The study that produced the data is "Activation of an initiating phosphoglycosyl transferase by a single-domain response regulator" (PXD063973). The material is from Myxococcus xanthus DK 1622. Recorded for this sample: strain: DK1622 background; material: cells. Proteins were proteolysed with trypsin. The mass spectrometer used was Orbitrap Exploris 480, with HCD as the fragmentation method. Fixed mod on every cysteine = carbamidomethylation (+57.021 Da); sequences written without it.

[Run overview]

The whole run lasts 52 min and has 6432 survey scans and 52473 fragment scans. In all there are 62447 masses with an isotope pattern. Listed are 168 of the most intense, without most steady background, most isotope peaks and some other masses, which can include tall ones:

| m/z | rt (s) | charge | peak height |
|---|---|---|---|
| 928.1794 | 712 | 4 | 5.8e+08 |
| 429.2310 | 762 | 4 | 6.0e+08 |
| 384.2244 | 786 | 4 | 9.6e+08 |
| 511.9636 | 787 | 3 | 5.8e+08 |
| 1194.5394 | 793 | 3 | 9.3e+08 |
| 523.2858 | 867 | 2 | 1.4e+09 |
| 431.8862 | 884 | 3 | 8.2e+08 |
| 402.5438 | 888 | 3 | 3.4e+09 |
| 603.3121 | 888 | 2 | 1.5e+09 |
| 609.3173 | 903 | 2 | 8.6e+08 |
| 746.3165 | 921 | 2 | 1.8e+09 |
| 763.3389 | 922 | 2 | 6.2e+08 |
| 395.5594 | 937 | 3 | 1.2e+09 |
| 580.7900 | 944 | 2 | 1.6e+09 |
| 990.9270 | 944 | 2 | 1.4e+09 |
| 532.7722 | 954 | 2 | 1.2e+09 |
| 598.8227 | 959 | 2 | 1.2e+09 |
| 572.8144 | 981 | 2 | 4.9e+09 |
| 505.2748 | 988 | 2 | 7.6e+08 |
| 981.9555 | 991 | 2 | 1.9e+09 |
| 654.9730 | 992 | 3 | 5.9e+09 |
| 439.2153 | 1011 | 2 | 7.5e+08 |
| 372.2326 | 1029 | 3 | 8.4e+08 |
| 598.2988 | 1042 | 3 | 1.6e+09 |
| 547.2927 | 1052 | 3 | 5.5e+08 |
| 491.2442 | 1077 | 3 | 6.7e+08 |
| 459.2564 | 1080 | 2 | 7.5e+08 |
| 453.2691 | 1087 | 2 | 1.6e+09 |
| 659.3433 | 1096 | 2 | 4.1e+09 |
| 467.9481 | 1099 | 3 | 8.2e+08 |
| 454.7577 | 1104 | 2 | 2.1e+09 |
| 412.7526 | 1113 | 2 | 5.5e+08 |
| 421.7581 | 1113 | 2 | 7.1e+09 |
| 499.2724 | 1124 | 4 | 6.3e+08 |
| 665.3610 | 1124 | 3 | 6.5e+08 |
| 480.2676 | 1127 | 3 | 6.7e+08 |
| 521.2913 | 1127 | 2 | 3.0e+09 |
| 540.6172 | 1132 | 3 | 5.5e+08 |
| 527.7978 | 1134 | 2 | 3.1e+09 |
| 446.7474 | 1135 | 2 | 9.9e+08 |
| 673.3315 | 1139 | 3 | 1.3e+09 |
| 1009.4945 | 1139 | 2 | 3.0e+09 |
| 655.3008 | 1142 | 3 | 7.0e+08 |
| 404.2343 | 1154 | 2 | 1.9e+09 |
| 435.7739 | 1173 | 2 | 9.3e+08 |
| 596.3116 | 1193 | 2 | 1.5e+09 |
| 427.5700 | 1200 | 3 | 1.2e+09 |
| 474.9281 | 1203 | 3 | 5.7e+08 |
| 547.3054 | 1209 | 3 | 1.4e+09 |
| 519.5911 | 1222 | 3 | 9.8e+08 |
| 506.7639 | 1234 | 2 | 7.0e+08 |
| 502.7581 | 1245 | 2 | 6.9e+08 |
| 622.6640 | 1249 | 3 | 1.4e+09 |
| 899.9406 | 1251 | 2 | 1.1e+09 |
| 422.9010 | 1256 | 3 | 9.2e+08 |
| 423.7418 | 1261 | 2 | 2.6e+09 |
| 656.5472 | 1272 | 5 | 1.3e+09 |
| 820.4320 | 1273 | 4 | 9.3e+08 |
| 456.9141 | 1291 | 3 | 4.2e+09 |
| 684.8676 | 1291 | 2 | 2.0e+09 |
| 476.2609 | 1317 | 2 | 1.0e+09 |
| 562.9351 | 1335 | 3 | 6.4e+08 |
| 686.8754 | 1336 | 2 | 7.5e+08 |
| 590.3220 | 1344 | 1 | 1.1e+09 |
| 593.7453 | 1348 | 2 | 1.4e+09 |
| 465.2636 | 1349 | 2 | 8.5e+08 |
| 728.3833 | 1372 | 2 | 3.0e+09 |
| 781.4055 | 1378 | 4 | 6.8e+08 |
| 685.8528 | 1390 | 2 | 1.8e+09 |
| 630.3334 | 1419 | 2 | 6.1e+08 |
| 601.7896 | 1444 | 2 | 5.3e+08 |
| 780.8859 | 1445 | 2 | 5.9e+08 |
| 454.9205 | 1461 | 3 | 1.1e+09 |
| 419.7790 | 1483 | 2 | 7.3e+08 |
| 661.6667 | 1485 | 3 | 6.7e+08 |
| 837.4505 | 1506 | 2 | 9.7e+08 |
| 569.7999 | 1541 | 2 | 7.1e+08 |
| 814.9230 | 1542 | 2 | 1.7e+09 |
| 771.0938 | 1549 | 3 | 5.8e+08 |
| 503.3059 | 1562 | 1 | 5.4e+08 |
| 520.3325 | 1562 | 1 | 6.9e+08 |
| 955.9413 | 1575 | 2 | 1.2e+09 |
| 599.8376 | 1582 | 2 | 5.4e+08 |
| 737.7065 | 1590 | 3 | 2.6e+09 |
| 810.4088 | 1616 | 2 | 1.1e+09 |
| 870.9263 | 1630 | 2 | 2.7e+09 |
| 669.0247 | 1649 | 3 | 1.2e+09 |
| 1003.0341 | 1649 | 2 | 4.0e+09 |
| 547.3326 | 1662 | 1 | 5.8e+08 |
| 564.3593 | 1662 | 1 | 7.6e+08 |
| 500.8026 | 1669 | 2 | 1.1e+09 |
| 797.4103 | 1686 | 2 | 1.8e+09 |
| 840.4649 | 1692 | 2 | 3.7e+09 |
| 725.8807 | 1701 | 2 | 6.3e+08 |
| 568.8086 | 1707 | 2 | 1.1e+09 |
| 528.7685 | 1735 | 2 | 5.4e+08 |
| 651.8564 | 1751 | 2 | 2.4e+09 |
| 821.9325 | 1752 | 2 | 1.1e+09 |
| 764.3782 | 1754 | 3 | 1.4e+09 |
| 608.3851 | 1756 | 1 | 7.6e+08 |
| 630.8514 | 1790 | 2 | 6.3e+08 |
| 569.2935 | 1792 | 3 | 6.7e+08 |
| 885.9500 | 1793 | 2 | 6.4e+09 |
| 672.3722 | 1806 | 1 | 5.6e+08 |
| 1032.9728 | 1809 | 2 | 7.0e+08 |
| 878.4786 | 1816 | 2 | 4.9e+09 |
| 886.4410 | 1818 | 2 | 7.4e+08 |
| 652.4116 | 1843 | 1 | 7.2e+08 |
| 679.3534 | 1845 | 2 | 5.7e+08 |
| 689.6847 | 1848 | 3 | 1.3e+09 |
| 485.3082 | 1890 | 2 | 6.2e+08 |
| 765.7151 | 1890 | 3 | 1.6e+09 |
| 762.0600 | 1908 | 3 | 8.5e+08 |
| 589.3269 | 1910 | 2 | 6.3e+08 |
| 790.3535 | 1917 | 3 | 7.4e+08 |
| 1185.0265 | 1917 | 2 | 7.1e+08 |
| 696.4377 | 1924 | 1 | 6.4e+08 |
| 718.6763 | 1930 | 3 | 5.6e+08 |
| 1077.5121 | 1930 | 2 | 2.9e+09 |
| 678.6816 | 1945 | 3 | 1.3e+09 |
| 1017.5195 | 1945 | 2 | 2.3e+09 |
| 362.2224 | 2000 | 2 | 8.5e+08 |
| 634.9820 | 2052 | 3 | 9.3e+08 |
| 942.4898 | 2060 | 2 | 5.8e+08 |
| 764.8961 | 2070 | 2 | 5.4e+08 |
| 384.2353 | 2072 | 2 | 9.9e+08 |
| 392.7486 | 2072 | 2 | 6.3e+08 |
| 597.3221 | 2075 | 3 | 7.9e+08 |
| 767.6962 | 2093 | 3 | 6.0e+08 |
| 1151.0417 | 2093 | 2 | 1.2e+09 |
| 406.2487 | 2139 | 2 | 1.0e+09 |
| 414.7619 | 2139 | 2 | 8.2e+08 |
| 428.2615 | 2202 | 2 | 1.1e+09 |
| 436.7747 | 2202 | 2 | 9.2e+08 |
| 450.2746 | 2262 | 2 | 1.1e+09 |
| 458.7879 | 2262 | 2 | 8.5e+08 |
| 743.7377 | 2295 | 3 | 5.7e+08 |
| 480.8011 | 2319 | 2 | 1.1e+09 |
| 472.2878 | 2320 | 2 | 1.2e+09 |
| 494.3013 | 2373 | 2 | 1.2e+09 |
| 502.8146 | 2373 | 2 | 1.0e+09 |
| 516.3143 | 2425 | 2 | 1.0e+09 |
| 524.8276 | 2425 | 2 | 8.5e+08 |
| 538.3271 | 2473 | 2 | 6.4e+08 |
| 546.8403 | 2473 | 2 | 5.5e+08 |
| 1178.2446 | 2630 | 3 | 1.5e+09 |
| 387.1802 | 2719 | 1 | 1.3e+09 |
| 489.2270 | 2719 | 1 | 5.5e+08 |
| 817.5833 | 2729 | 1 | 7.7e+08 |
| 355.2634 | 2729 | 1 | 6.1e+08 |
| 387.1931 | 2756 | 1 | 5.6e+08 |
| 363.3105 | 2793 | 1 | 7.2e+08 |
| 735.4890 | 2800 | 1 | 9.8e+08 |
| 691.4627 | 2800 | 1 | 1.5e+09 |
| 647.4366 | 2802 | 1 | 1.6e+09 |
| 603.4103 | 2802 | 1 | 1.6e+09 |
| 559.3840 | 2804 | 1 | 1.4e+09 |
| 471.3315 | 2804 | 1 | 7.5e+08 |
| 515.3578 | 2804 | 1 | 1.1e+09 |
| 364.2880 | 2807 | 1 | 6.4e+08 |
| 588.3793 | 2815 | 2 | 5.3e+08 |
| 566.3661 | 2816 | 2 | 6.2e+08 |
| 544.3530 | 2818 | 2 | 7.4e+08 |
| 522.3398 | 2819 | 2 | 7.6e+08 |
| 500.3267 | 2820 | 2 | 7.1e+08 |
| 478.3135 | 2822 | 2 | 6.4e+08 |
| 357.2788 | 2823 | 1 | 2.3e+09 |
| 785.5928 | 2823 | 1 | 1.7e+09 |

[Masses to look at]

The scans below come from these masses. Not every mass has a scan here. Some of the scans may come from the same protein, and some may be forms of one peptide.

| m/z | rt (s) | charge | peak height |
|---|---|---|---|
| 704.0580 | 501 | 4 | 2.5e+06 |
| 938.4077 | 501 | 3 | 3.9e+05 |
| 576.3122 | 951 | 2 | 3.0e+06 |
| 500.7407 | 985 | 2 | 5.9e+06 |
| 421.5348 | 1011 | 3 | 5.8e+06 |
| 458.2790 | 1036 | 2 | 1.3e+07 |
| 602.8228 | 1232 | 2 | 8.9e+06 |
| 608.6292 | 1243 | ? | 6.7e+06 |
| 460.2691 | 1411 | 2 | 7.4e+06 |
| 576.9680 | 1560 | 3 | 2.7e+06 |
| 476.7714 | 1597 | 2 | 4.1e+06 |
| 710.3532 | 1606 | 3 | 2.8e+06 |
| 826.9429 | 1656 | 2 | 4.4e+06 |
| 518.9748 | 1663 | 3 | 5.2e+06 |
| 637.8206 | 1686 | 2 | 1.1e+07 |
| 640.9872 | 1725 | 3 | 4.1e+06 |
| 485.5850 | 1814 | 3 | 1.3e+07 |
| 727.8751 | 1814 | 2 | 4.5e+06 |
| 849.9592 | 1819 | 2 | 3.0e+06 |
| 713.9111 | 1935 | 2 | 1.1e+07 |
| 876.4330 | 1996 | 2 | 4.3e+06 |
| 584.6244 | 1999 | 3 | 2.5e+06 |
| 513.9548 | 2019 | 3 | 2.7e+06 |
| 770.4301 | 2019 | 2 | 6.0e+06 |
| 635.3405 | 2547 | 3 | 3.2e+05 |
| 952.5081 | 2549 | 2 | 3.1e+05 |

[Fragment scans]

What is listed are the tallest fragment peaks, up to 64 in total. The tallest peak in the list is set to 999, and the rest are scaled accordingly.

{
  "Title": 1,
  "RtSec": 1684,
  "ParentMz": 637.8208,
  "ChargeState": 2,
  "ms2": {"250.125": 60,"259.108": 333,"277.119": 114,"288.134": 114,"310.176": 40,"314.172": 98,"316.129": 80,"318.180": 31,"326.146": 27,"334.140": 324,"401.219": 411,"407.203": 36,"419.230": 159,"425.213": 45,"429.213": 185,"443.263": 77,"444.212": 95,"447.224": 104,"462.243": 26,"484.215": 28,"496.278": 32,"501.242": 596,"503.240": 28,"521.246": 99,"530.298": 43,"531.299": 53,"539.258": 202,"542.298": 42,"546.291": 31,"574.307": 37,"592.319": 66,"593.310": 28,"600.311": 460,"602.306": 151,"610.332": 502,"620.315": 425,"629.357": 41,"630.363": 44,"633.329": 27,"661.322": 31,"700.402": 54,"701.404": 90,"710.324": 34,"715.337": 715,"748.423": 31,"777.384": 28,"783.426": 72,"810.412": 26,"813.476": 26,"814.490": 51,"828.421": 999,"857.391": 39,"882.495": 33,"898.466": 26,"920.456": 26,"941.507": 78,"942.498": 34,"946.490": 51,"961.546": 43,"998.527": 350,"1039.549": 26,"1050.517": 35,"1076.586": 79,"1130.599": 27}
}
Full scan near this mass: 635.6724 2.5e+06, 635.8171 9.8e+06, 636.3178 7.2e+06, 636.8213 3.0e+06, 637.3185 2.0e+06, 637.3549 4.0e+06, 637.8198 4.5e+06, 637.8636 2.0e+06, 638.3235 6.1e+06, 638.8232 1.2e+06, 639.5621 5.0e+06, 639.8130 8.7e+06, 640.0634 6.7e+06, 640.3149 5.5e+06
Leading candidate: EFGIIDVGPDGR
Probability: 0.99
From: Glucose-1-phosphate adenylyltransferase (glgC, Q1DC47)
Fragment ions: 259.108 is b2-H2O, 277.119 is b2, 316.129 is b3-H2O, 318.180 is int FGI, 334.140 is b3, 419.230 is a4, 429.213 is b4-H2O, 447.224 is b4, 484.215 is y5-NH3, 501.242 is y5, 542.298 is b5-H2O, 600.311 is y6, 715.337 is y7, 810.412 is y8-H2O, 828.421 is y8, 941.507 is y9, 998.527 is y10
Looks chimeric with: VVDFLAVSPAQK [z=2] - 314.172 is b3, 443.263 is y4, 629.357 is y6, 700.402 is y7

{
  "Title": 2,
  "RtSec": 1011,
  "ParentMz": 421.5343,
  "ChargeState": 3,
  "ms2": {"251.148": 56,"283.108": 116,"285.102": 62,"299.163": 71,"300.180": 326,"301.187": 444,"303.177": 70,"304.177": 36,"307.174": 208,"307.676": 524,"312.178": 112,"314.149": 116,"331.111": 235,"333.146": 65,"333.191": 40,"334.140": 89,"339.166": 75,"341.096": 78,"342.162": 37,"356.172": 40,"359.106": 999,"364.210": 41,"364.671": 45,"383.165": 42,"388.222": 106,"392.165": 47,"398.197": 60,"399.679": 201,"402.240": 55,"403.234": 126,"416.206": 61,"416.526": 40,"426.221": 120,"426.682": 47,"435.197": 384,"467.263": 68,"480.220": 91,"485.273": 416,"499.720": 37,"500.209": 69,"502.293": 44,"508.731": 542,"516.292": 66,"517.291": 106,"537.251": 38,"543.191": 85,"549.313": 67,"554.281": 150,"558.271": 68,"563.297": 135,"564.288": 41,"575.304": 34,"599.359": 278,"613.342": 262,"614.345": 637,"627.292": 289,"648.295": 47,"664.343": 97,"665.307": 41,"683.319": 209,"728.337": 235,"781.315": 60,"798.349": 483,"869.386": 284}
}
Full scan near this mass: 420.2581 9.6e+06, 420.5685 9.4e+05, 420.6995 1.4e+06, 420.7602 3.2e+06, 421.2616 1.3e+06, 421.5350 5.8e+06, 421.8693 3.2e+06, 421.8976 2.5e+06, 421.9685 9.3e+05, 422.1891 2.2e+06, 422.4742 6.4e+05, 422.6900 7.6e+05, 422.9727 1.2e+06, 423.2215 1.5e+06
Leading candidate: FVFADEQNHR
Probability: 0.99
From: Glucose-1-phosphate adenylyltransferase (glgC, Q1DC47)
Fragment ions: 312.178 is y2, 334.140 is int FAD, 342.162 is y5++, 399.679 is y6++, 426.221 is y3, 426.682 is y7-NH3++, 435.197 is y7++, 499.720 is y8-H2O++, 508.731 is y8++, 537.251 is y4-NH3, 554.281 is y4, 665.307 is y5-H2O, 683.319 is y5, 798.349 is y6, 869.386 is y7

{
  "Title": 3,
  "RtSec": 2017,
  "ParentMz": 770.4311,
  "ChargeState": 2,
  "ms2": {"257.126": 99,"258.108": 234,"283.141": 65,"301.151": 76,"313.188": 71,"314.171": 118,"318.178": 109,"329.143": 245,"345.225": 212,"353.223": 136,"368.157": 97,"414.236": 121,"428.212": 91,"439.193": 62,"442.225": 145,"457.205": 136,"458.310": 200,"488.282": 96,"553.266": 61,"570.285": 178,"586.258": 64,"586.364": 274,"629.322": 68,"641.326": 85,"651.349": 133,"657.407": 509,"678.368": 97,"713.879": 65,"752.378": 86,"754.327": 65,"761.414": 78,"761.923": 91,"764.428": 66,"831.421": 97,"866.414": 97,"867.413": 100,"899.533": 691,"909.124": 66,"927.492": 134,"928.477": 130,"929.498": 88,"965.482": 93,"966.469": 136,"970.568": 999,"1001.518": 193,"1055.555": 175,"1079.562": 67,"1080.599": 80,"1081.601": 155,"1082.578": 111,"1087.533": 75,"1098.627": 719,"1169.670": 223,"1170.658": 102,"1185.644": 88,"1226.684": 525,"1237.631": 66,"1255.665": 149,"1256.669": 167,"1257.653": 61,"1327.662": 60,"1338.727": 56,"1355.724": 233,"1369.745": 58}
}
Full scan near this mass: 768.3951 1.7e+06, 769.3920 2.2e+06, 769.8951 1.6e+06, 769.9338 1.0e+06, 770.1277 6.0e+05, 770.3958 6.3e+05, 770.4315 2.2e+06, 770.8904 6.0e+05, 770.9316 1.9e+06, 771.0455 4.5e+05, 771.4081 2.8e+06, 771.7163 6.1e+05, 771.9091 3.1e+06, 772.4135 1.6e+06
Leading candidate: IAEGAQAELAQLLGR
Probability: 0.99
From: CRM domain-containing protein (MXAN_1105, Q1DDA8)
Fragment ions: 257.126 is int GAQ, 258.108 is int AEG, 313.188 is int LAQ, 314.171 is b3, 329.143 is int QAE, 345.225 is y3, 414.236 is a5, 442.225 is b5, 458.310 is y4, 553.266 is b6-NH3, 570.285 is b6, 586.364 is y5, 641.326 is b7, 657.407 is y6, 678.368 is y13++, 713.879 is y14++, 761.414 is parent-H2O++, 761.923 is parent-NH3++, 866.414 is b9-NH3, 867.413 is b9-NH3 iso1, 899.533 is y8, 970.568 is y9, 1081.601 is y10-NH3, 1098.627 is y10, 1169.670 is y11, 1226.684 is y12, 1355.724 is y13
Looks chimeric with: AVISLQYIYGIGNK [z=2] - 318.178 is y3, 488.282 is y5, 651.349 is y6, 764.428 is y7, 927.492 is y8, 1055.555 is y9, 1255.665 is y11

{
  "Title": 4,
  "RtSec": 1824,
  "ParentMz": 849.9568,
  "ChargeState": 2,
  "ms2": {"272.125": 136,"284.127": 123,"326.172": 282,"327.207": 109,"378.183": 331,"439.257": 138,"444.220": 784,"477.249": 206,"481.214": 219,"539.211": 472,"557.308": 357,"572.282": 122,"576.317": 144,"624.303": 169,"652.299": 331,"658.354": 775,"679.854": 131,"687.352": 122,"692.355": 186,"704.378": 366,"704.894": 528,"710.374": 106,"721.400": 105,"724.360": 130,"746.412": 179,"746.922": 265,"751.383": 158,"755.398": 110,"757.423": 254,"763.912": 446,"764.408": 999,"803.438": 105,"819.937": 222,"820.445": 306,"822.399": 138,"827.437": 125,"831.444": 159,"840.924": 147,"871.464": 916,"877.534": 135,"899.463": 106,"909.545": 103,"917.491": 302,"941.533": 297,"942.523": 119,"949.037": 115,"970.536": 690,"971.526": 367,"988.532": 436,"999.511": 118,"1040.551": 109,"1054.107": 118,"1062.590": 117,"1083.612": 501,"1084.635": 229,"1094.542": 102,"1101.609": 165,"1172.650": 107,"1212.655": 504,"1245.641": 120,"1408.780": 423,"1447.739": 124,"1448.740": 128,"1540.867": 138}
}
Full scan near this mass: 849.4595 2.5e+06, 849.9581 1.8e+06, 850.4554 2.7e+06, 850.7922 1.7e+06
Leading candidate: TSTPVELVNVTLPDGR at M+1
Probability: 0.99
From: Amidohydrolase (MXAN_5420, Q1D1A6)
Fragment ions: 272.125 is b3-H2O, 326.172 is int PVE, 439.257 is int PVEL, 444.220 is y4, 477.249 is y9-NH3++, 557.308 is y5, 658.354 is y6, 704.894 is y13++, 710.374 is b7-H2O, 746.412 is y14-H2O++, 757.423 is y7, 827.437 is b8, 871.464 is y8, 970.536 is y9, 1040.551 is b10, 1083.612 is y10, 1212.655 is y11, 1408.780 is y13, 1448.740 is b14-H2O

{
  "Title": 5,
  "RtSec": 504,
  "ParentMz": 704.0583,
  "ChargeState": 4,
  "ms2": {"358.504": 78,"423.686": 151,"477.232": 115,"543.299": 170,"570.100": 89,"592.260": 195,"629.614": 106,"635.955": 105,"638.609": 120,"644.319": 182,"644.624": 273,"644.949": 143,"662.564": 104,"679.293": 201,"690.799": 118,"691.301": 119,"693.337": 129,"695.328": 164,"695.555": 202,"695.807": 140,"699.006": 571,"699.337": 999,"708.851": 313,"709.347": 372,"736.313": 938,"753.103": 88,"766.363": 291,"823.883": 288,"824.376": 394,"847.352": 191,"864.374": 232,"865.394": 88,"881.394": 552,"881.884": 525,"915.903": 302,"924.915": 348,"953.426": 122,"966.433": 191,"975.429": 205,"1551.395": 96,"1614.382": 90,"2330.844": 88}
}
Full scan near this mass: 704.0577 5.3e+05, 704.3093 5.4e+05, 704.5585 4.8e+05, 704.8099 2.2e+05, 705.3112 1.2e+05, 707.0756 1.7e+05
Leading candidate: RPPPSRPAPESDEDDDSTQGSN[Deamidated]GGSEK
Probability: 0.90
From: Type II/IV secretion system ATPase, TadA family (MXAN_0759, Q1DE98)
Fragment ions: 423.686 is y9-H2O++, 477.232 is y5, 543.299 is b10++, 592.260 is y6, 679.293 is y7, 708.851 is b13++, 709.347 is b13++ iso1, 736.313 is y8, 766.363 is b14++, 823.883 is b15++, 847.352 is y9-NH3, 864.374 is y9, 881.394 is b16++, 915.903 is b17-H2O++, 924.915 is b17++, 966.433 is b18-H2O++, 975.429 is b18++

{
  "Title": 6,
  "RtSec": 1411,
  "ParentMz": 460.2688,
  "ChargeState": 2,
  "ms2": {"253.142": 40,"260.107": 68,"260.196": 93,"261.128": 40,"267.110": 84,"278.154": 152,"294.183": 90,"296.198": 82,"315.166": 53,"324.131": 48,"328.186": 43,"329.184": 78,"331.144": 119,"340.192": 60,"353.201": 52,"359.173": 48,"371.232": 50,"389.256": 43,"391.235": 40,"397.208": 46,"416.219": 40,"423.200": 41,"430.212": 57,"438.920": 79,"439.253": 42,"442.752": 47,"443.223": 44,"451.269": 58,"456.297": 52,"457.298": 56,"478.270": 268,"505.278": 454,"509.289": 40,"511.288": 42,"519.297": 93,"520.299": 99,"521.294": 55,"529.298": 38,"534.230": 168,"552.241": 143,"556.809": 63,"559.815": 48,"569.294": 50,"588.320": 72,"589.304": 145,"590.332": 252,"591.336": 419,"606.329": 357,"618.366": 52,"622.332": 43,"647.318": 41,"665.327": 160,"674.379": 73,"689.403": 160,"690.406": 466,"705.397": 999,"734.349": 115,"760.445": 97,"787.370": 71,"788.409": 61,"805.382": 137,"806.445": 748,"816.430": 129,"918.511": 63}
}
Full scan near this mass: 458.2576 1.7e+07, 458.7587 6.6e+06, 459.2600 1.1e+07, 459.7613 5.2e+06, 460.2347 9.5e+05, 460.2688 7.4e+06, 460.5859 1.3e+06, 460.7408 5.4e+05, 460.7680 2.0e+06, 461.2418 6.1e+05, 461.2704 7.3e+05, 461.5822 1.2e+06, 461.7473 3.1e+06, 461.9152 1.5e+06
Leading candidate: LTVQSLMK
Probability: 0.99
From: Type II/IV secretion system ATPase, TadA family (MXAN_0759, Q1DE98)
Fragment ions: 261.128 is y2-NH3, 278.154 is y2, 296.198 is b3-H2O, 315.166 is int VQS, 329.184 is int TVQ, 353.201 is y6++, 391.235 is y3, 478.270 is y4, 511.288 is b5-H2O, 529.298 is b5, 588.320 is y5-H2O, 589.304 is y5-NH3, 606.329 is y5, 705.397 is y6, 806.445 is y7

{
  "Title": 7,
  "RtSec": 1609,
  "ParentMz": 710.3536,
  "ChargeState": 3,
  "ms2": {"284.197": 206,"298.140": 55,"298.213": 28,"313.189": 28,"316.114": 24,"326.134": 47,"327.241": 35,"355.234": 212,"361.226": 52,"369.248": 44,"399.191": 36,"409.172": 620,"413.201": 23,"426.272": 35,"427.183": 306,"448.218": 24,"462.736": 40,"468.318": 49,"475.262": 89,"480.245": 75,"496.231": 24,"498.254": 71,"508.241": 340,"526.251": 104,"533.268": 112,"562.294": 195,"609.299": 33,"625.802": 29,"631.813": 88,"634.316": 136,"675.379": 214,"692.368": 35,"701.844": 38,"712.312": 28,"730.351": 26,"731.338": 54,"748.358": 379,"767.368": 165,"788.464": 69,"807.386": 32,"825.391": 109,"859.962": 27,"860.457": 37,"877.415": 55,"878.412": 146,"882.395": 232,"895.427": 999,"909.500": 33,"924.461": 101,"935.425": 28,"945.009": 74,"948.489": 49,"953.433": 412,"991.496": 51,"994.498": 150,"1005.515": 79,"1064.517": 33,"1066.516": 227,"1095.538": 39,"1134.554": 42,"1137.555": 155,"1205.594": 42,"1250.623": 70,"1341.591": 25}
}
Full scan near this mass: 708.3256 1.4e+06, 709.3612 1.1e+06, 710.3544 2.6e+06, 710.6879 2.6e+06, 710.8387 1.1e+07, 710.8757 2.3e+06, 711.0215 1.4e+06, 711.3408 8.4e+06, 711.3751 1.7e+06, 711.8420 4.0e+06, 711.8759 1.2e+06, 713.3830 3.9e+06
Leading candidate: VGHAMDTLVAEGCIISGGSVR
Probability: 0.99
From: Glucose-1-phosphate adenylyltransferase (glgC, Q1DC47)
Fragment ions: 413.201 is b8++, 462.736 is b9++, 475.262 is y5, 496.231 is b5, 498.254 is b10++, 562.294 is y6, 675.379 is y7, 712.312 is b7, 788.464 is y8, 807.386 is b8-H2O, 825.391 is b8, 924.461 is b9, 948.489 is y9, 1005.515 is y10, 1134.554 is y11, 1205.594 is y12, 1341.591 is b13
Looks chimeric with: AVLALADGTTFEGR [z=2] - 284.197 is b3, 355.234 is b4, 468.318 is b5, 609.299 is y5, 767.368 is y7, 882.395 is y8, 953.433 is y9, 1066.516 is y10, 1137.555 is y11

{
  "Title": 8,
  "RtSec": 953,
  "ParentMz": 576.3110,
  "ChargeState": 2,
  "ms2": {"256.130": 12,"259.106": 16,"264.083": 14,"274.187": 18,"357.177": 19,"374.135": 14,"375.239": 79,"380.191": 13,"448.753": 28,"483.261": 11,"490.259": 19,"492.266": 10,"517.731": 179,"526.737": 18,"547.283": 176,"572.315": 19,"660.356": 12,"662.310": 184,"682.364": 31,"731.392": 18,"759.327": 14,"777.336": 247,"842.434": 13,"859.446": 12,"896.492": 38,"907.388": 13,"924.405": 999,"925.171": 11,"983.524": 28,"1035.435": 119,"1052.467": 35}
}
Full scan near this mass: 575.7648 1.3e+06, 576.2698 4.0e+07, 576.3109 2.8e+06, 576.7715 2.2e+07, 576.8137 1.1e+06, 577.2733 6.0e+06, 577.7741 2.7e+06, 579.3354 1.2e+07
Leading candidate: APSPNLATGARP
Probability: 0.70
From: Type II/IV secretion system ATPase, TadA family (MXAN_0759, Q1DE98), if the peptide is right
Fragment ions: 256.130 is b3, 448.753 is y9++, 483.261 is y5-H2O, 492.266 is y10++, 572.315 is y6, 896.492 is y9, 983.524 is y10

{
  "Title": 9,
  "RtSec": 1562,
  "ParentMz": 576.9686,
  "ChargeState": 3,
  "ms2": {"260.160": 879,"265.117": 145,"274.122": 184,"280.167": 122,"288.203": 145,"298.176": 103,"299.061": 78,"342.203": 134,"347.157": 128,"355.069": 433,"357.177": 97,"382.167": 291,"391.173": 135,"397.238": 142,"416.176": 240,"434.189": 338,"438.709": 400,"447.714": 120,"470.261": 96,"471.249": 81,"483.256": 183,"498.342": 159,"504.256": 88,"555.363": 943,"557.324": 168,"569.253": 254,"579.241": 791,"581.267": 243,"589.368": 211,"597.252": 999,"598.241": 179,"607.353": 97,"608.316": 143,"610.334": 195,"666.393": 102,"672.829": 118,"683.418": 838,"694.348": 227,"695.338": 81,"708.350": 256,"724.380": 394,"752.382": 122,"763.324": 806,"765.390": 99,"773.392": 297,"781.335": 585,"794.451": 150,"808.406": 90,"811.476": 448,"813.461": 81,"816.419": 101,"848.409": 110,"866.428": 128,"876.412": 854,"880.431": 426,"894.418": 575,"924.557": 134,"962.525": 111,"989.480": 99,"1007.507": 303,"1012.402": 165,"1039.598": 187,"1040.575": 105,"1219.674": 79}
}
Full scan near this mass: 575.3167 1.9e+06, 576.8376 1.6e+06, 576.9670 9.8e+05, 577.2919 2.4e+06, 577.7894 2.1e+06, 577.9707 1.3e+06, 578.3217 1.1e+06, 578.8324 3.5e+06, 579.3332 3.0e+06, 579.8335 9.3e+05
Leading candidate: LSLAEADGDHIYGVIR
Probability: 0.90
From: Mixed type I polyketide synthase-peptide synthetase (MXAN_3933, Q1D5G0)
Fragment ions: 288.203 is y2, 607.353 is y5, 608.316 is y11++, 672.829 is y12++, 708.350 is y13++, 808.406 is y15++

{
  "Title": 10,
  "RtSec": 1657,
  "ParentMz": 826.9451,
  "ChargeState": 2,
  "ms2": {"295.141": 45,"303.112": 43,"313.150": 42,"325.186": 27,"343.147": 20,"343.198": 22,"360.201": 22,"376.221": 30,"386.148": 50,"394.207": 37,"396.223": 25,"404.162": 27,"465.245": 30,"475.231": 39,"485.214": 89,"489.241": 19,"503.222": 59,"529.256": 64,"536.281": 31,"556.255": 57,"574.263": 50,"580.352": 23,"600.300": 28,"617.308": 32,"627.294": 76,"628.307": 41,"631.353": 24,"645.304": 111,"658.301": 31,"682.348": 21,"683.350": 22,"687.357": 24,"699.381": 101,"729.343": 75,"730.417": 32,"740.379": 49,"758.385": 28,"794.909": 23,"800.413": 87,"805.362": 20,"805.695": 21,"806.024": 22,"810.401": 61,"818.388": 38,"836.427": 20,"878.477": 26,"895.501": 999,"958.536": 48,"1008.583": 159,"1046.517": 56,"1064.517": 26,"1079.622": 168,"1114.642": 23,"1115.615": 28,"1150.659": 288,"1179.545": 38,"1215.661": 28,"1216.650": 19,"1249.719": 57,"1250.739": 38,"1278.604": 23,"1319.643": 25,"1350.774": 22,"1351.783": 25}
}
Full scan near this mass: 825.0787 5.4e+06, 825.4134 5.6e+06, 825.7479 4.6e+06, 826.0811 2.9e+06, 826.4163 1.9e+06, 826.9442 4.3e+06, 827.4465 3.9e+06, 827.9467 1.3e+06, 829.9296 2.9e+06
Leading candidate: AACTVAAIPVPIEQGR
Probability: 0.99
From: Glucose-1-phosphate adenylyltransferase (glgC, Q1DC47)
Fragment ions: 303.112 is b3, 343.198 is int TVAA, 360.201 is y3, 386.148 is b4-H2O, 404.162 is b4, 475.231 is a5, 485.214 is b5-H2O, 489.241 is y4, 503.222 is b5, 556.255 is b6-H2O, 574.263 is b6, 617.308 is a7, 627.294 is b7-H2O, 645.304 is b7, 682.348 is y6-NH3, 699.381 is y6, 740.379 is b8-H2O, 758.385 is b8, 878.477 is y8-NH3, 895.501 is y8, 1008.583 is y9, 1079.622 is y10, 1150.659 is y11, 1249.719 is y12, 1350.774 is y13, 1351.783 is y13 iso1
Looks chimeric with: LQVEHTVTEQVTGVDLVQSQLR [z=3] - 631.353 is y5, 730.417 is y6, 958.536 is y8, 1215.661 is y11

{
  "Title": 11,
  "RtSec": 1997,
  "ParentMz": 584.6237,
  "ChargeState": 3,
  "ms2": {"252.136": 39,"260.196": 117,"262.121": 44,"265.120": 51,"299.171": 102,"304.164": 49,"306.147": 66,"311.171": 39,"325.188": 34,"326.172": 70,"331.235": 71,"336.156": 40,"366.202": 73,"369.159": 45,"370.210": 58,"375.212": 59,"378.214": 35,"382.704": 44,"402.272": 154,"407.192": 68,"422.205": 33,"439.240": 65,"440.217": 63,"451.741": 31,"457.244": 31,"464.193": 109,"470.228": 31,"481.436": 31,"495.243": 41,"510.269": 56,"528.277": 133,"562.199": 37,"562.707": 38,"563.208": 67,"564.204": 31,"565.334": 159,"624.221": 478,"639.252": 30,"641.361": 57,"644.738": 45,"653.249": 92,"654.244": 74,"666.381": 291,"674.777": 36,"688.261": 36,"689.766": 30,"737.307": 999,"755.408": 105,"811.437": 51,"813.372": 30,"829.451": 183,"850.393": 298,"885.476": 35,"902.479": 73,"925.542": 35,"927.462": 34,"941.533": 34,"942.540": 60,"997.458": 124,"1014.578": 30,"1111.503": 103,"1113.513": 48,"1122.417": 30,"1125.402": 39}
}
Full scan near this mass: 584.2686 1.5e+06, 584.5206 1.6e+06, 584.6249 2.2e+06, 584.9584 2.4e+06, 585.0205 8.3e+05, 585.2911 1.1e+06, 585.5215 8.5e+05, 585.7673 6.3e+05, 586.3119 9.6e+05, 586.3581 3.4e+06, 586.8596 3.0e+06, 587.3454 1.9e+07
Leading candidate: AQVASAINFIICCER
Probability: 0.99
From: Type II/IV secretion system ATPase, TadA family (MXAN_0759, Q1DE98)
Fragment ions: 262.121 is int NF, 299.171 is b3, 304.164 is y2, 369.159 is y5++, 370.210 is b4, 440.217 is b5-NH3, 457.244 is b5, 464.193 is y3, 510.269 is b6-H2O, 528.277 is b6, 624.221 is y4, 641.361 is b7, 737.307 is y5, 755.408 is b8, 850.393 is y6, 902.479 is b9, 997.458 is y7, 1111.503 is y8

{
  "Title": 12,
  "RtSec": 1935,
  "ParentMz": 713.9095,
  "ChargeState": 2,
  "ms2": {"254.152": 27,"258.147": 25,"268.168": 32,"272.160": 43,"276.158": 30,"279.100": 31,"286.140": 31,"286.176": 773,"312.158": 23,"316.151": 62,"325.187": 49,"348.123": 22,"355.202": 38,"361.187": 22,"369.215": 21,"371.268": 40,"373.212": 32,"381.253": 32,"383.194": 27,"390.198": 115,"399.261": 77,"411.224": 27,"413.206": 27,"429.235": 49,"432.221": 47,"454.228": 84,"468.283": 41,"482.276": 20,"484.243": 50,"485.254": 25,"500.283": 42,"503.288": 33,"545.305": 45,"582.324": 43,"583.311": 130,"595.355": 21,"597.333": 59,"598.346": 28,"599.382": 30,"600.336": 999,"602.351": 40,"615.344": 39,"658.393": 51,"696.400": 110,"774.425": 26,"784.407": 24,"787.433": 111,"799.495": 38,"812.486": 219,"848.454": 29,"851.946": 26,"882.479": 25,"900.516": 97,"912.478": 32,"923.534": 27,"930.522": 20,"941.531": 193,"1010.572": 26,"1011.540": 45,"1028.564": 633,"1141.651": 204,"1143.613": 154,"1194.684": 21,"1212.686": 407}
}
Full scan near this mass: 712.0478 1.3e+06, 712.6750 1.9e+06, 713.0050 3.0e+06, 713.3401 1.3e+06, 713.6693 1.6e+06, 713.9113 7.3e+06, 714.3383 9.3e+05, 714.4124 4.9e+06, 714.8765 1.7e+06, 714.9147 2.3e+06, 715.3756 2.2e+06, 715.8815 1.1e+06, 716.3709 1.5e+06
Leading candidate: TIALSEVLPLNEK
Probability: 0.99
From: Type II/IV secretion system ATPase, TadA family (MXAN_0759, Q1DE98)
Fragment ions: 254.152 is int ALS-H2O, 258.147 is y2-H2O, 268.168 is b3-H2O, 272.160 is int ALS, 276.158 is y2, 286.176 is b3, 316.151 is int SEV, 325.187 is int PLN, 371.268 is a4, 381.253 is b4-H2O, 390.198 is y3, 399.261 is b4, 429.235 is int LSEV, 454.228 is int PLNE, 468.283 is b5-H2O, 503.288 is y4, 582.324 is y5-H2O, 583.311 is y5-NH3, 600.336 is y5, 696.400 is b7-H2O, 812.486 is y7, 941.531 is y8, 1011.540 is y9-NH3, 1028.564 is y9, 1141.651 is y10, 1194.684 is y11-H2O, 1212.686 is y11
Looks chimeric with: DAVNELEILAADR [z=2] - 286.140 is b3, 361.187 is y3, 432.221 is y4, 545.305 is y5, 658.393 is y6, 787.433 is y7, 900.516 is y8

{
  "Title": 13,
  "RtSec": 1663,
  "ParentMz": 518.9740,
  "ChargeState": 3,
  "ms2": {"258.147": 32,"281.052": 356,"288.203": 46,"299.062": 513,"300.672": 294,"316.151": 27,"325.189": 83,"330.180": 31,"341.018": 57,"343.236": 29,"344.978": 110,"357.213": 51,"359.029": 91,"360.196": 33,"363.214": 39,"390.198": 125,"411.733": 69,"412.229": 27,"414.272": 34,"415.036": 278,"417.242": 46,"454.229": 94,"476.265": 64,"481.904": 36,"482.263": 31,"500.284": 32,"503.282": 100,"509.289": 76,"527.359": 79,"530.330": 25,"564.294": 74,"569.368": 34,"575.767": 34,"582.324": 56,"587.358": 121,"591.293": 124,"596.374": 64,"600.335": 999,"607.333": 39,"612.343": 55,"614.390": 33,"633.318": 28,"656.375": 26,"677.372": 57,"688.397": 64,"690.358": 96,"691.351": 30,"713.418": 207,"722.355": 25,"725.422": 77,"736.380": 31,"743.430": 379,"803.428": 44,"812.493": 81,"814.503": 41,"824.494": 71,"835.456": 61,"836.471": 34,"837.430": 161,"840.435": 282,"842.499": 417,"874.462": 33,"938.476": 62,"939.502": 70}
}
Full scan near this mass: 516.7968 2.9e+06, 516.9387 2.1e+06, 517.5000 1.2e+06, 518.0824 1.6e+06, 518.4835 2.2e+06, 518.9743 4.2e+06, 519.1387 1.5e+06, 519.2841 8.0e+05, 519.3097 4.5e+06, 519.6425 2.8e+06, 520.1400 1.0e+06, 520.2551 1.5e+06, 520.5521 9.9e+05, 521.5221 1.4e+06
Relative to scan 12, the neutral mass is about 128.10 Da heavier. The peaks in common include scan 12's y3, y4, y5 and y7. Moved by the same mass: that scan's b3 to 414.272 (b4 here), b4 to 527.359 (b5 here).
Leading candidate: KTIALSEVLPLNEK
Probability: 0.99
From: Type II/IV secretion system ATPase, TadA family (MXAN_0759, Q1DE98)
Fragment ions: 258.147 is y2-H2O, 300.672 is y5++, 316.151 is int SEV, 325.189 is int PLN, 343.236 is b3, 357.213 is y6++, 363.214 is b7-H2O++, 390.198 is y3, 414.272 is b4, 454.229 is int PLNE, 503.282 is y4, 527.359 is b5, 582.324 is y5-H2O, 596.374 is b6-H2O, 600.335 is y5, 614.390 is b6, 713.418 is y6, 725.422 is b7-H2O, 743.430 is b7, 812.493 is y7, 814.503 is a8, 824.494 is b8-H2O, 842.499 is b8
Looks chimeric with: ILKDVIADTGIELR [z=3] - 288.203 is y2, 530.330 is y4, 569.368 is b5, 688.397 is y6, 803.428 is y7, 874.462 is y8

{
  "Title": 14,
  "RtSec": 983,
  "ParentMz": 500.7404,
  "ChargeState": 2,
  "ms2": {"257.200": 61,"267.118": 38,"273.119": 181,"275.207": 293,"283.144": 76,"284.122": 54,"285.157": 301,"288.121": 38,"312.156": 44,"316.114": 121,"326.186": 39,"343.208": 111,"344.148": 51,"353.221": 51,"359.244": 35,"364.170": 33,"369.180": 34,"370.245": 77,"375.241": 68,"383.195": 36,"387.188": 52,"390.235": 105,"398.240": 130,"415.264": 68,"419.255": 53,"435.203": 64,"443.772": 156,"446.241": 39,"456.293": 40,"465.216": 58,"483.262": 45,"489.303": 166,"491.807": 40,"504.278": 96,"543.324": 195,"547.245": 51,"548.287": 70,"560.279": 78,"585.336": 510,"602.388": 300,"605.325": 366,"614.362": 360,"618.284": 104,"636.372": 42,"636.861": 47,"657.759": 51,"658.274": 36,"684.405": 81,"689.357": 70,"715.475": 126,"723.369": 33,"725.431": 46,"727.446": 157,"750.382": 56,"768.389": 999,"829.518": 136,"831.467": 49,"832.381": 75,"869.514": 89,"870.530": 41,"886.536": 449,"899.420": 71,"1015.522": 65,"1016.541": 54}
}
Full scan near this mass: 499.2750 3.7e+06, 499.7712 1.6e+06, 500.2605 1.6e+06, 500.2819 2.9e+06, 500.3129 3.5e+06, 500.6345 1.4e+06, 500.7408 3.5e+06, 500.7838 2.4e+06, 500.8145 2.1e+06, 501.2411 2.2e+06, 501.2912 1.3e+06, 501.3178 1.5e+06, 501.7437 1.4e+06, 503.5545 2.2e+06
Leading candidate: TMYTESLR
Probability: 0.99
From: Type II/IV secretion system ATPase, TadA family (MXAN_0759, Q1DE98)
Fragment ions: 504.278 is y4, 605.325 is y5, 750.382 is y6-H2O, 768.389 is y6
Looks chimeric with: IGNLLVDKK [z=2] - 275.207 is y2, 285.157 is b3, 390.235 is y3, 398.240 is b4, 489.303 is y4, 602.388 is y5, 715.475 is y6, 829.518 is y7, 886.536 is y8

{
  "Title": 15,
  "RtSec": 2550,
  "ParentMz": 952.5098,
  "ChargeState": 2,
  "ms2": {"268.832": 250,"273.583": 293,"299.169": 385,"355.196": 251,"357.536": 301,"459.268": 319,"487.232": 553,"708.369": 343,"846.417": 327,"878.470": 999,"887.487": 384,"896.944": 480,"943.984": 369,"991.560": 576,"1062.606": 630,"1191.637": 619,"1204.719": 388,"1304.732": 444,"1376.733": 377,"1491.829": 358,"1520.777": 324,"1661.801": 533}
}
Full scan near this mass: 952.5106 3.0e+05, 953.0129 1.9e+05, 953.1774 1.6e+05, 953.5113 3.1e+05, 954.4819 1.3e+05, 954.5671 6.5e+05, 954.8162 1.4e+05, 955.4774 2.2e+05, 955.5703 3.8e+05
Leading candidate: TLNAEALEALGLAYLDAR
Probability: 0.90
From: Tetratricopeptide repeat protein (MXAN_1327, Q1DCN9)
Fragment ions: 708.369 is y6, 878.470 is y8, 943.984 is parent-NH3++, 991.560 is y9, 1062.606 is y10, 1191.637 is y11, 1304.732 is y12

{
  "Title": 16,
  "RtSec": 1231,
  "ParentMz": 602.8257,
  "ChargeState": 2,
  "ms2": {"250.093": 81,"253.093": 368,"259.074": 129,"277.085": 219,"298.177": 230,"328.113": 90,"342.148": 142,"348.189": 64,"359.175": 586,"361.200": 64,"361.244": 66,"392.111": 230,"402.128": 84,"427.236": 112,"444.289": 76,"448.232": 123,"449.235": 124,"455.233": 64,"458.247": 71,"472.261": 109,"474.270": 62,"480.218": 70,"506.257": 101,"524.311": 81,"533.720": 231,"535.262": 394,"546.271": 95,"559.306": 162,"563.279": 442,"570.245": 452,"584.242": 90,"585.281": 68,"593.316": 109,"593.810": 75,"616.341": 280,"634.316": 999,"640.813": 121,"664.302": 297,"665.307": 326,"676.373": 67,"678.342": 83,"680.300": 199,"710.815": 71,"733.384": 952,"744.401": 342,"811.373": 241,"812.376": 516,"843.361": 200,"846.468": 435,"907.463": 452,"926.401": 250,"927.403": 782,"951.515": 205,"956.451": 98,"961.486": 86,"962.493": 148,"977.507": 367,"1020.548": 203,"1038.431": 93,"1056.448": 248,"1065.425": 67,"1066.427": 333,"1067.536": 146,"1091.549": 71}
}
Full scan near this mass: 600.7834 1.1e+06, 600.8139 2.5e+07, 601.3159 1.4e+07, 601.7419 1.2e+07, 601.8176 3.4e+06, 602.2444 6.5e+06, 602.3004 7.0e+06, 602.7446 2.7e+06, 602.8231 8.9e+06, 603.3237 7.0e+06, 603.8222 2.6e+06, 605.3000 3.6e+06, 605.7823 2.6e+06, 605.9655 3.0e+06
Leading candidate: LNMLVAGGTGSGK
Probability: 0.90
From: Type II/IV secretion system ATPase, TadA family (MXAN_0759, Q1DE98)
Fragment ions: 342.148 is b3-NH3, 348.189 is y4, 359.175 is b3, 449.235 is y5, 455.233 is b4-NH3, 458.247 is int NMLV, 472.261 is b4, 506.257 is y6, 563.279 is y7, 593.810 is parent-H2O++, 634.316 is y8, 733.384 is y9, 846.468 is y10, 977.507 is y11, 1091.549 is y12
Looks chimeric with: M[Oxidation]EDFESSWR [z=2] - 277.085 is b2, 361.200 is y2, 392.111 is b3, 448.232 is y3, 535.262 is y4, 664.302 is y5, 811.373 is y6, 926.401 is y7

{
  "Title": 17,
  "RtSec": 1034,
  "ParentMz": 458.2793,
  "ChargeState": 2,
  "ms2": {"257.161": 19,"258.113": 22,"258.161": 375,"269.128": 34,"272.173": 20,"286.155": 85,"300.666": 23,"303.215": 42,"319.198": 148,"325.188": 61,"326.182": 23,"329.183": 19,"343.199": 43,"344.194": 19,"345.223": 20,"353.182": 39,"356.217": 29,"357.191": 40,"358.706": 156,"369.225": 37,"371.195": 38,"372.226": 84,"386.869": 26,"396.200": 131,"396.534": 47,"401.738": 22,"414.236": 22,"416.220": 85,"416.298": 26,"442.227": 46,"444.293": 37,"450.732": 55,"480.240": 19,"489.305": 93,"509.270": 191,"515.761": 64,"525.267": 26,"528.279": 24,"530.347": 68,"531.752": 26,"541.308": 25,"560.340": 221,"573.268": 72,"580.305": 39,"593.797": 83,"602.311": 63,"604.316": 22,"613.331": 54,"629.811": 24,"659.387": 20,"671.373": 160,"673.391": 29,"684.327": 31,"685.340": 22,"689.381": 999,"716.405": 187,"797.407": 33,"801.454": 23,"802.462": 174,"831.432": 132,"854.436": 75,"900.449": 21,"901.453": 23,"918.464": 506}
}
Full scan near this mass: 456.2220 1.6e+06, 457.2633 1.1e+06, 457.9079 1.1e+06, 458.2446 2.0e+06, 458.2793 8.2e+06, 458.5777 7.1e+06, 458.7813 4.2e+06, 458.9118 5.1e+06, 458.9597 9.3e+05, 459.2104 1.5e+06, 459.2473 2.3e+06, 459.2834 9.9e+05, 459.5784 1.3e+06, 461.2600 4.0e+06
Leading candidate: LIEAGIATK
Probability: 0.99
From: Type II/IV secretion system ATPase, TadA family (MXAN_0759, Q1DE98)
Fragment ions: 319.198 is y3, 343.199 is int GIAT, 356.217 is b3, 371.195 is int IEAG, 401.738 is y8++, 489.305 is y5, 560.340 is y6, 671.373 is y7-H2O, 689.381 is y7, 802.462 is y8
Looks chimeric with: AVWVSDGENLKR [z=3] - 303.215 is y2, 357.191 is b3, 416.298 is y3, 659.387 is y5, 716.405 is y6, 831.432 is y7, 918.464 is y8

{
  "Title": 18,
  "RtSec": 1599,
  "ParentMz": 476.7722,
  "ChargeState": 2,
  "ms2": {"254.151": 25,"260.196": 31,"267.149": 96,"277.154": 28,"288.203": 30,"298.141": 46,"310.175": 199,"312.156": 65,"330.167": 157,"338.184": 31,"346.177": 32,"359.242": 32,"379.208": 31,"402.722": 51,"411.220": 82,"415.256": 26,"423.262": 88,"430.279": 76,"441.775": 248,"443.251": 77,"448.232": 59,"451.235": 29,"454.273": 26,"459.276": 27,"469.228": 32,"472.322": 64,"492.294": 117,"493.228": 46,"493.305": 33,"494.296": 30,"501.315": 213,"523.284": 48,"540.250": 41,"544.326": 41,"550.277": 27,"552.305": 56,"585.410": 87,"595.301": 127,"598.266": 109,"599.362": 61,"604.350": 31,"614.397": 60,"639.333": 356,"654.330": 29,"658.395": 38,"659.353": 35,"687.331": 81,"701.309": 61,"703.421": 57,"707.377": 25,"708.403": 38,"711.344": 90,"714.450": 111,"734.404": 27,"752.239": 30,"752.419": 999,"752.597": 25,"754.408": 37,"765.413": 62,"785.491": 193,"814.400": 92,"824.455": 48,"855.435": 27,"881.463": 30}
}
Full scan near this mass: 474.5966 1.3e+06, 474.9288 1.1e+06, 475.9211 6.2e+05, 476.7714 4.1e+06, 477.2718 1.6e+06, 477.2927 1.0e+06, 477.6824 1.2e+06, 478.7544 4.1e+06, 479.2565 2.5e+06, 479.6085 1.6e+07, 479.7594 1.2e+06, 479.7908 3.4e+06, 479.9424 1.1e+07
Leading candidate: SIISELYK
Probability: 0.99
From: Glucose-1-phosphate adenylyltransferase (glgC, Q1DC47)
Fragment ions: 310.175 is y2, 312.156 is int ISE-H2O, 330.167 is int ISE, 423.262 is y3, 443.251 is int IISE, 493.228 is int SELY, 552.305 is y4, 639.333 is y5, 734.404 is y6-H2O, 752.419 is y6
Looks chimeric with: APAELALLR [z=2] - 288.203 is y2, 472.322 is y4, 585.410 is y5, 714.450 is y6, 785.491 is y7

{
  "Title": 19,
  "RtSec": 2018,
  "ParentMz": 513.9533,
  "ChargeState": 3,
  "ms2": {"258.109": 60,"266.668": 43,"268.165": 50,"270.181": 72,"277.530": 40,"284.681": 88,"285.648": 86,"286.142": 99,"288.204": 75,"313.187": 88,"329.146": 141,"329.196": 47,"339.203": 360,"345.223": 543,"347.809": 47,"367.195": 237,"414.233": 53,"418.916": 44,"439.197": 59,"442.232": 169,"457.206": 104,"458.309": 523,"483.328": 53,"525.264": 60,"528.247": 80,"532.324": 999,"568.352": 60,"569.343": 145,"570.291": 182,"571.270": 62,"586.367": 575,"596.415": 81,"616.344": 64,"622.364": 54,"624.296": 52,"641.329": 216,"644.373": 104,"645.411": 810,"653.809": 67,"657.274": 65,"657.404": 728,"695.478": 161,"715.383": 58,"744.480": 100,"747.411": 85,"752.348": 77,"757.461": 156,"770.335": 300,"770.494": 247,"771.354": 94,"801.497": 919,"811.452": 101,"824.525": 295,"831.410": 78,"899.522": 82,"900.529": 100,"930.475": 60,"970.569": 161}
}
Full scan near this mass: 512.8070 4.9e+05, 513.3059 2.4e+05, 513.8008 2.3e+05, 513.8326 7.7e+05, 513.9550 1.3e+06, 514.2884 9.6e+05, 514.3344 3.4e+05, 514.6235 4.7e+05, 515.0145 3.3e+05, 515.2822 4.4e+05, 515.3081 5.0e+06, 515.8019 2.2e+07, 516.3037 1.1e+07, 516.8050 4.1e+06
The same neutral mass as scan 3, at another charge and at about the same time. Shared peaks include scan 3's b6, b7, y3, y4, y5, y6, y8 and y9.
Leading candidate: IAEGAQAELAQLLGR
Probability: 0.99
From: CRM domain-containing protein (MXAN_1105, Q1DDA8)
Fragment ions: 258.109 is int AEG, 313.187 is int LAQ, 329.146 is int QAE, 345.223 is y3, 414.233 is a5, 442.232 is b5, 458.309 is y4, 569.343 is y5-NH3, 570.291 is b6, 586.367 is y5, 624.296 is b7-NH3, 641.329 is b7, 657.404 is y6, 752.348 is b8-H2O, 770.494 is y7, 899.522 is y8, 970.569 is y9

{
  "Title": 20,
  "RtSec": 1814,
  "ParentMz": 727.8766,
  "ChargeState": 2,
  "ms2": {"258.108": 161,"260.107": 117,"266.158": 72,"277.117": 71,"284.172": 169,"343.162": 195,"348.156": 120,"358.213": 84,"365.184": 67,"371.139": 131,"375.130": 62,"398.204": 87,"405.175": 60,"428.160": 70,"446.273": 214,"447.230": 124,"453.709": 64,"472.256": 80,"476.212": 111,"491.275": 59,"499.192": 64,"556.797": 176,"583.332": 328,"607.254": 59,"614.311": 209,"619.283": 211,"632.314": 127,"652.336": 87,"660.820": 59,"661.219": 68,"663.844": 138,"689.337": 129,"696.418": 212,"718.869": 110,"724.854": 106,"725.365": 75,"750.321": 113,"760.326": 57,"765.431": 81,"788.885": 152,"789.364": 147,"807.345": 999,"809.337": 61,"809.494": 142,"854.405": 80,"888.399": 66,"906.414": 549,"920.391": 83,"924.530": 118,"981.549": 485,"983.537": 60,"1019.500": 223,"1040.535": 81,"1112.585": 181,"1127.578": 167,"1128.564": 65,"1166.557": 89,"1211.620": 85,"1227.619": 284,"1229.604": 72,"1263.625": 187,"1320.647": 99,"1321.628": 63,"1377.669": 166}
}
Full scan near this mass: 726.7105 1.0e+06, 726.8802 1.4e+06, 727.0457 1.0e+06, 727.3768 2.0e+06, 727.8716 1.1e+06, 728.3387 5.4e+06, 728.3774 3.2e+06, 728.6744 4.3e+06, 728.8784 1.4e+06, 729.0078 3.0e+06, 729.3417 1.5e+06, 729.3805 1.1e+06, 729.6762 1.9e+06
Leading candidate: GAVDMGDLLHSALR
Probability: 0.99
From: Type II/IV secretion system ATPase, TadA family (MXAN_0759, Q1DE98)
Fragment ions: 343.162 is b4, 446.273 is y4, 491.275 is y9++, 556.797 is y10++, 583.332 is y5, 614.311 is y11++, 663.844 is y12++, 696.418 is y6, 718.869 is parent-H2O++, 809.494 is y7, 854.405 is b9-H2O, 924.530 is y8, 981.549 is y9, 1112.585 is y10, 1227.619 is y11
Looks chimeric with: AFEQMGAAGGPFLVGMGDYHK [z=3] - 284.172 is y2, 348.156 is b3, 476.212 is b4, 607.254 is b5, 619.283 is y5, 750.321 is y6, 807.345 is y7, 906.414 is y8, 920.391 is b10, 1019.500 is y9, 1263.625 is y11, 1320.647 is y12, 1377.669 is y13

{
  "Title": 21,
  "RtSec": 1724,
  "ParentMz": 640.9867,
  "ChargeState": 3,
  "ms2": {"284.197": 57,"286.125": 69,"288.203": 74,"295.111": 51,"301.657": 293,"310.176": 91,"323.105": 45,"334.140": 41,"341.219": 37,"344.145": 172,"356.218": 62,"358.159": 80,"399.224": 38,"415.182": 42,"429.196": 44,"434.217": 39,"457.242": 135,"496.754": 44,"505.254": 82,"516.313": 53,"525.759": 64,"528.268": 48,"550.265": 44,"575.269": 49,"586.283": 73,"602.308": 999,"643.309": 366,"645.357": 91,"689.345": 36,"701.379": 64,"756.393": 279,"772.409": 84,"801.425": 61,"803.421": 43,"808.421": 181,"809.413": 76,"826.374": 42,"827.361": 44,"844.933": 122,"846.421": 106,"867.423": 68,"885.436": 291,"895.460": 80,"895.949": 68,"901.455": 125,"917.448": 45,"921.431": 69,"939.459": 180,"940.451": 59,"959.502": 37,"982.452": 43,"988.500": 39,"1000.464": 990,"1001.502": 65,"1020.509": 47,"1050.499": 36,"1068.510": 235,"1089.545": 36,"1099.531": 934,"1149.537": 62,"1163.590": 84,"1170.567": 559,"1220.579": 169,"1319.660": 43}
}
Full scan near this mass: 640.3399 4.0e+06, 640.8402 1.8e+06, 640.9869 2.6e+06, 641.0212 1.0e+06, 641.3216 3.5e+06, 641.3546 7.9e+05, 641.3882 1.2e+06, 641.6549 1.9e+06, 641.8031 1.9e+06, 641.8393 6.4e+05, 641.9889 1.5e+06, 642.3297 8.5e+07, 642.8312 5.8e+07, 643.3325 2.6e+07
Leading candidate: MTAFLGHYVEAVPAQMR
Probability: 0.99
From: Glucose-1-phosphate adenylyltransferase (glgC, Q1DC47)
Fragment ions: 286.125 is b3-H2O, 301.657 is y5++, 399.224 is int VEAV, 434.217 is y3, 505.254 is y4, 575.269 is b10++, 602.308 is y5, 701.379 is y6, 772.409 is y7, 809.413 is y14++, 844.933 is y15++, 895.460 is y16++, 901.455 is y8, 921.431 is b8, 1020.509 is b9, 1149.537 is b10, 1163.590 is y10, 1220.579 is b11, 1319.660 is b12

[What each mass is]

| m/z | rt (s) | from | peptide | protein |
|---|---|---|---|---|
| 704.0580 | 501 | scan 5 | RPPPSRPAPESDEDDDSTQGSN[Deamidated]GGSEK | Type II/IV secretion system ATPase, TadA family (Q1DE98) |
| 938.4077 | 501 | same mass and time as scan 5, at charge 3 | RPPPSRPAPESDEDDDSTQGSN[Deamidated]GGSEK | Type II/IV secretion system ATPase, TadA family (Q1DE98) |
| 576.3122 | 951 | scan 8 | APSPNLATGARP (uncertain) | Type II/IV secretion system ATPase, TadA family (Q1DE98), if the peptide is right |
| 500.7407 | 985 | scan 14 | TMYTESLR | Type II/IV secretion system ATPase, TadA family (Q1DE98) |
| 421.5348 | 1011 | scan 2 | FVFADEQNHR | glgC |
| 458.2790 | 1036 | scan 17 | LIEAGIATK | Type II/IV secretion system ATPase, TadA family (Q1DE98) |
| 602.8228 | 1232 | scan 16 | LNMLVAGGTGSGK | Type II/IV secretion system ATPase, TadA family (Q1DE98) |
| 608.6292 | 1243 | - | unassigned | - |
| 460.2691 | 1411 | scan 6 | LTVQSLMK | Type II/IV secretion system ATPase, TadA family (Q1DE98) |
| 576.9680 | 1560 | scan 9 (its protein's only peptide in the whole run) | LSLAEADGDHIYGVIR | Mixed type I polyketide synthase-peptide synthetase (Q1D5G0) (rests on one peptide) |
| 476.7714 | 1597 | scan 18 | SIISELYK | glgC |
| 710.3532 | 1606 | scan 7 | VGHAMDTLVAEGCIISGGSVR | glgC |
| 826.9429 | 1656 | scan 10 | AACTVAAIPVPIEQGR | glgC |
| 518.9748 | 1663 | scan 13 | KTIALSEVLPLNEK | Type II/IV secretion system ATPase, TadA family (Q1DE98) |
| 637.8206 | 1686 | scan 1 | EFGIIDVGPDGR | glgC |
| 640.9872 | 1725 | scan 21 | MTAFLGHYVEAVPAQMR | glgC |
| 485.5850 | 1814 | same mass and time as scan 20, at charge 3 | GAVDMGDLLHSALR | Type II/IV secretion system ATPase, TadA family (Q1DE98) |
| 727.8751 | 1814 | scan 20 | GAVDMGDLLHSALR | Type II/IV secretion system ATPase, TadA family (Q1DE98) |
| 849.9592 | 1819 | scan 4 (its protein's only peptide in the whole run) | TSTPVELVNVTLPDGR at M+1 | Amidohydrolase (Q1D1A6) (rests on one peptide) |
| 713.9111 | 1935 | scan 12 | TIALSEVLPLNEK | Type II/IV secretion system ATPase, TadA family (Q1DE98) |
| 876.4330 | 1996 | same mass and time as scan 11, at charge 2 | AQVASAINFIICCER | Type II/IV secretion system ATPase, TadA family (Q1DE98) |
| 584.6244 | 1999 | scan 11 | AQVASAINFIICCER | Type II/IV secretion system ATPase, TadA family (Q1DE98) |
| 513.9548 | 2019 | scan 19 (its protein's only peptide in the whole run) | IAEGAQAELAQLLGR | CRM domain-containing protein (Q1DDA8) (rests on one peptide) |
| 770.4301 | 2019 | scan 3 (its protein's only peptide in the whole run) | IAEGAQAELAQLLGR | CRM domain-containing protein (Q1DDA8) (rests on one peptide) |
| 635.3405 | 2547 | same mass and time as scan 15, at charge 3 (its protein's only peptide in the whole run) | TLNAEALEALGLAYLDAR | Tetratricopeptide repeat protein (Q1DCN9) (rests on one peptide) |
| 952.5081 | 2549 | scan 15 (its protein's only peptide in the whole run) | TLNAEALEALGLAYLDAR | Tetratricopeptide repeat protein (Q1DCN9) (rests on one peptide) |

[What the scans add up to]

- Scans 1, 2, 7, 10, 18 and 21: 6 peptides of Glucose-1-phosphate adenylyltransferase (glgC, Q1DC47). These scans cover residues 74-90, 143-170, 225-232 and 301-331 of its 409 residues.
- Scans 5, 6, 11, 12, 13, 14, 16, 17 and 20: 9 peptides of Type II/IV secretion system ATPase, TadA family (MXAN_0759, Q1DE98). These scans cover residues 52-59, 161-168, 179-200, 247-260, 324-338, 345-358 and 609-635 of its 648 residues. Scan 8 may belong here too.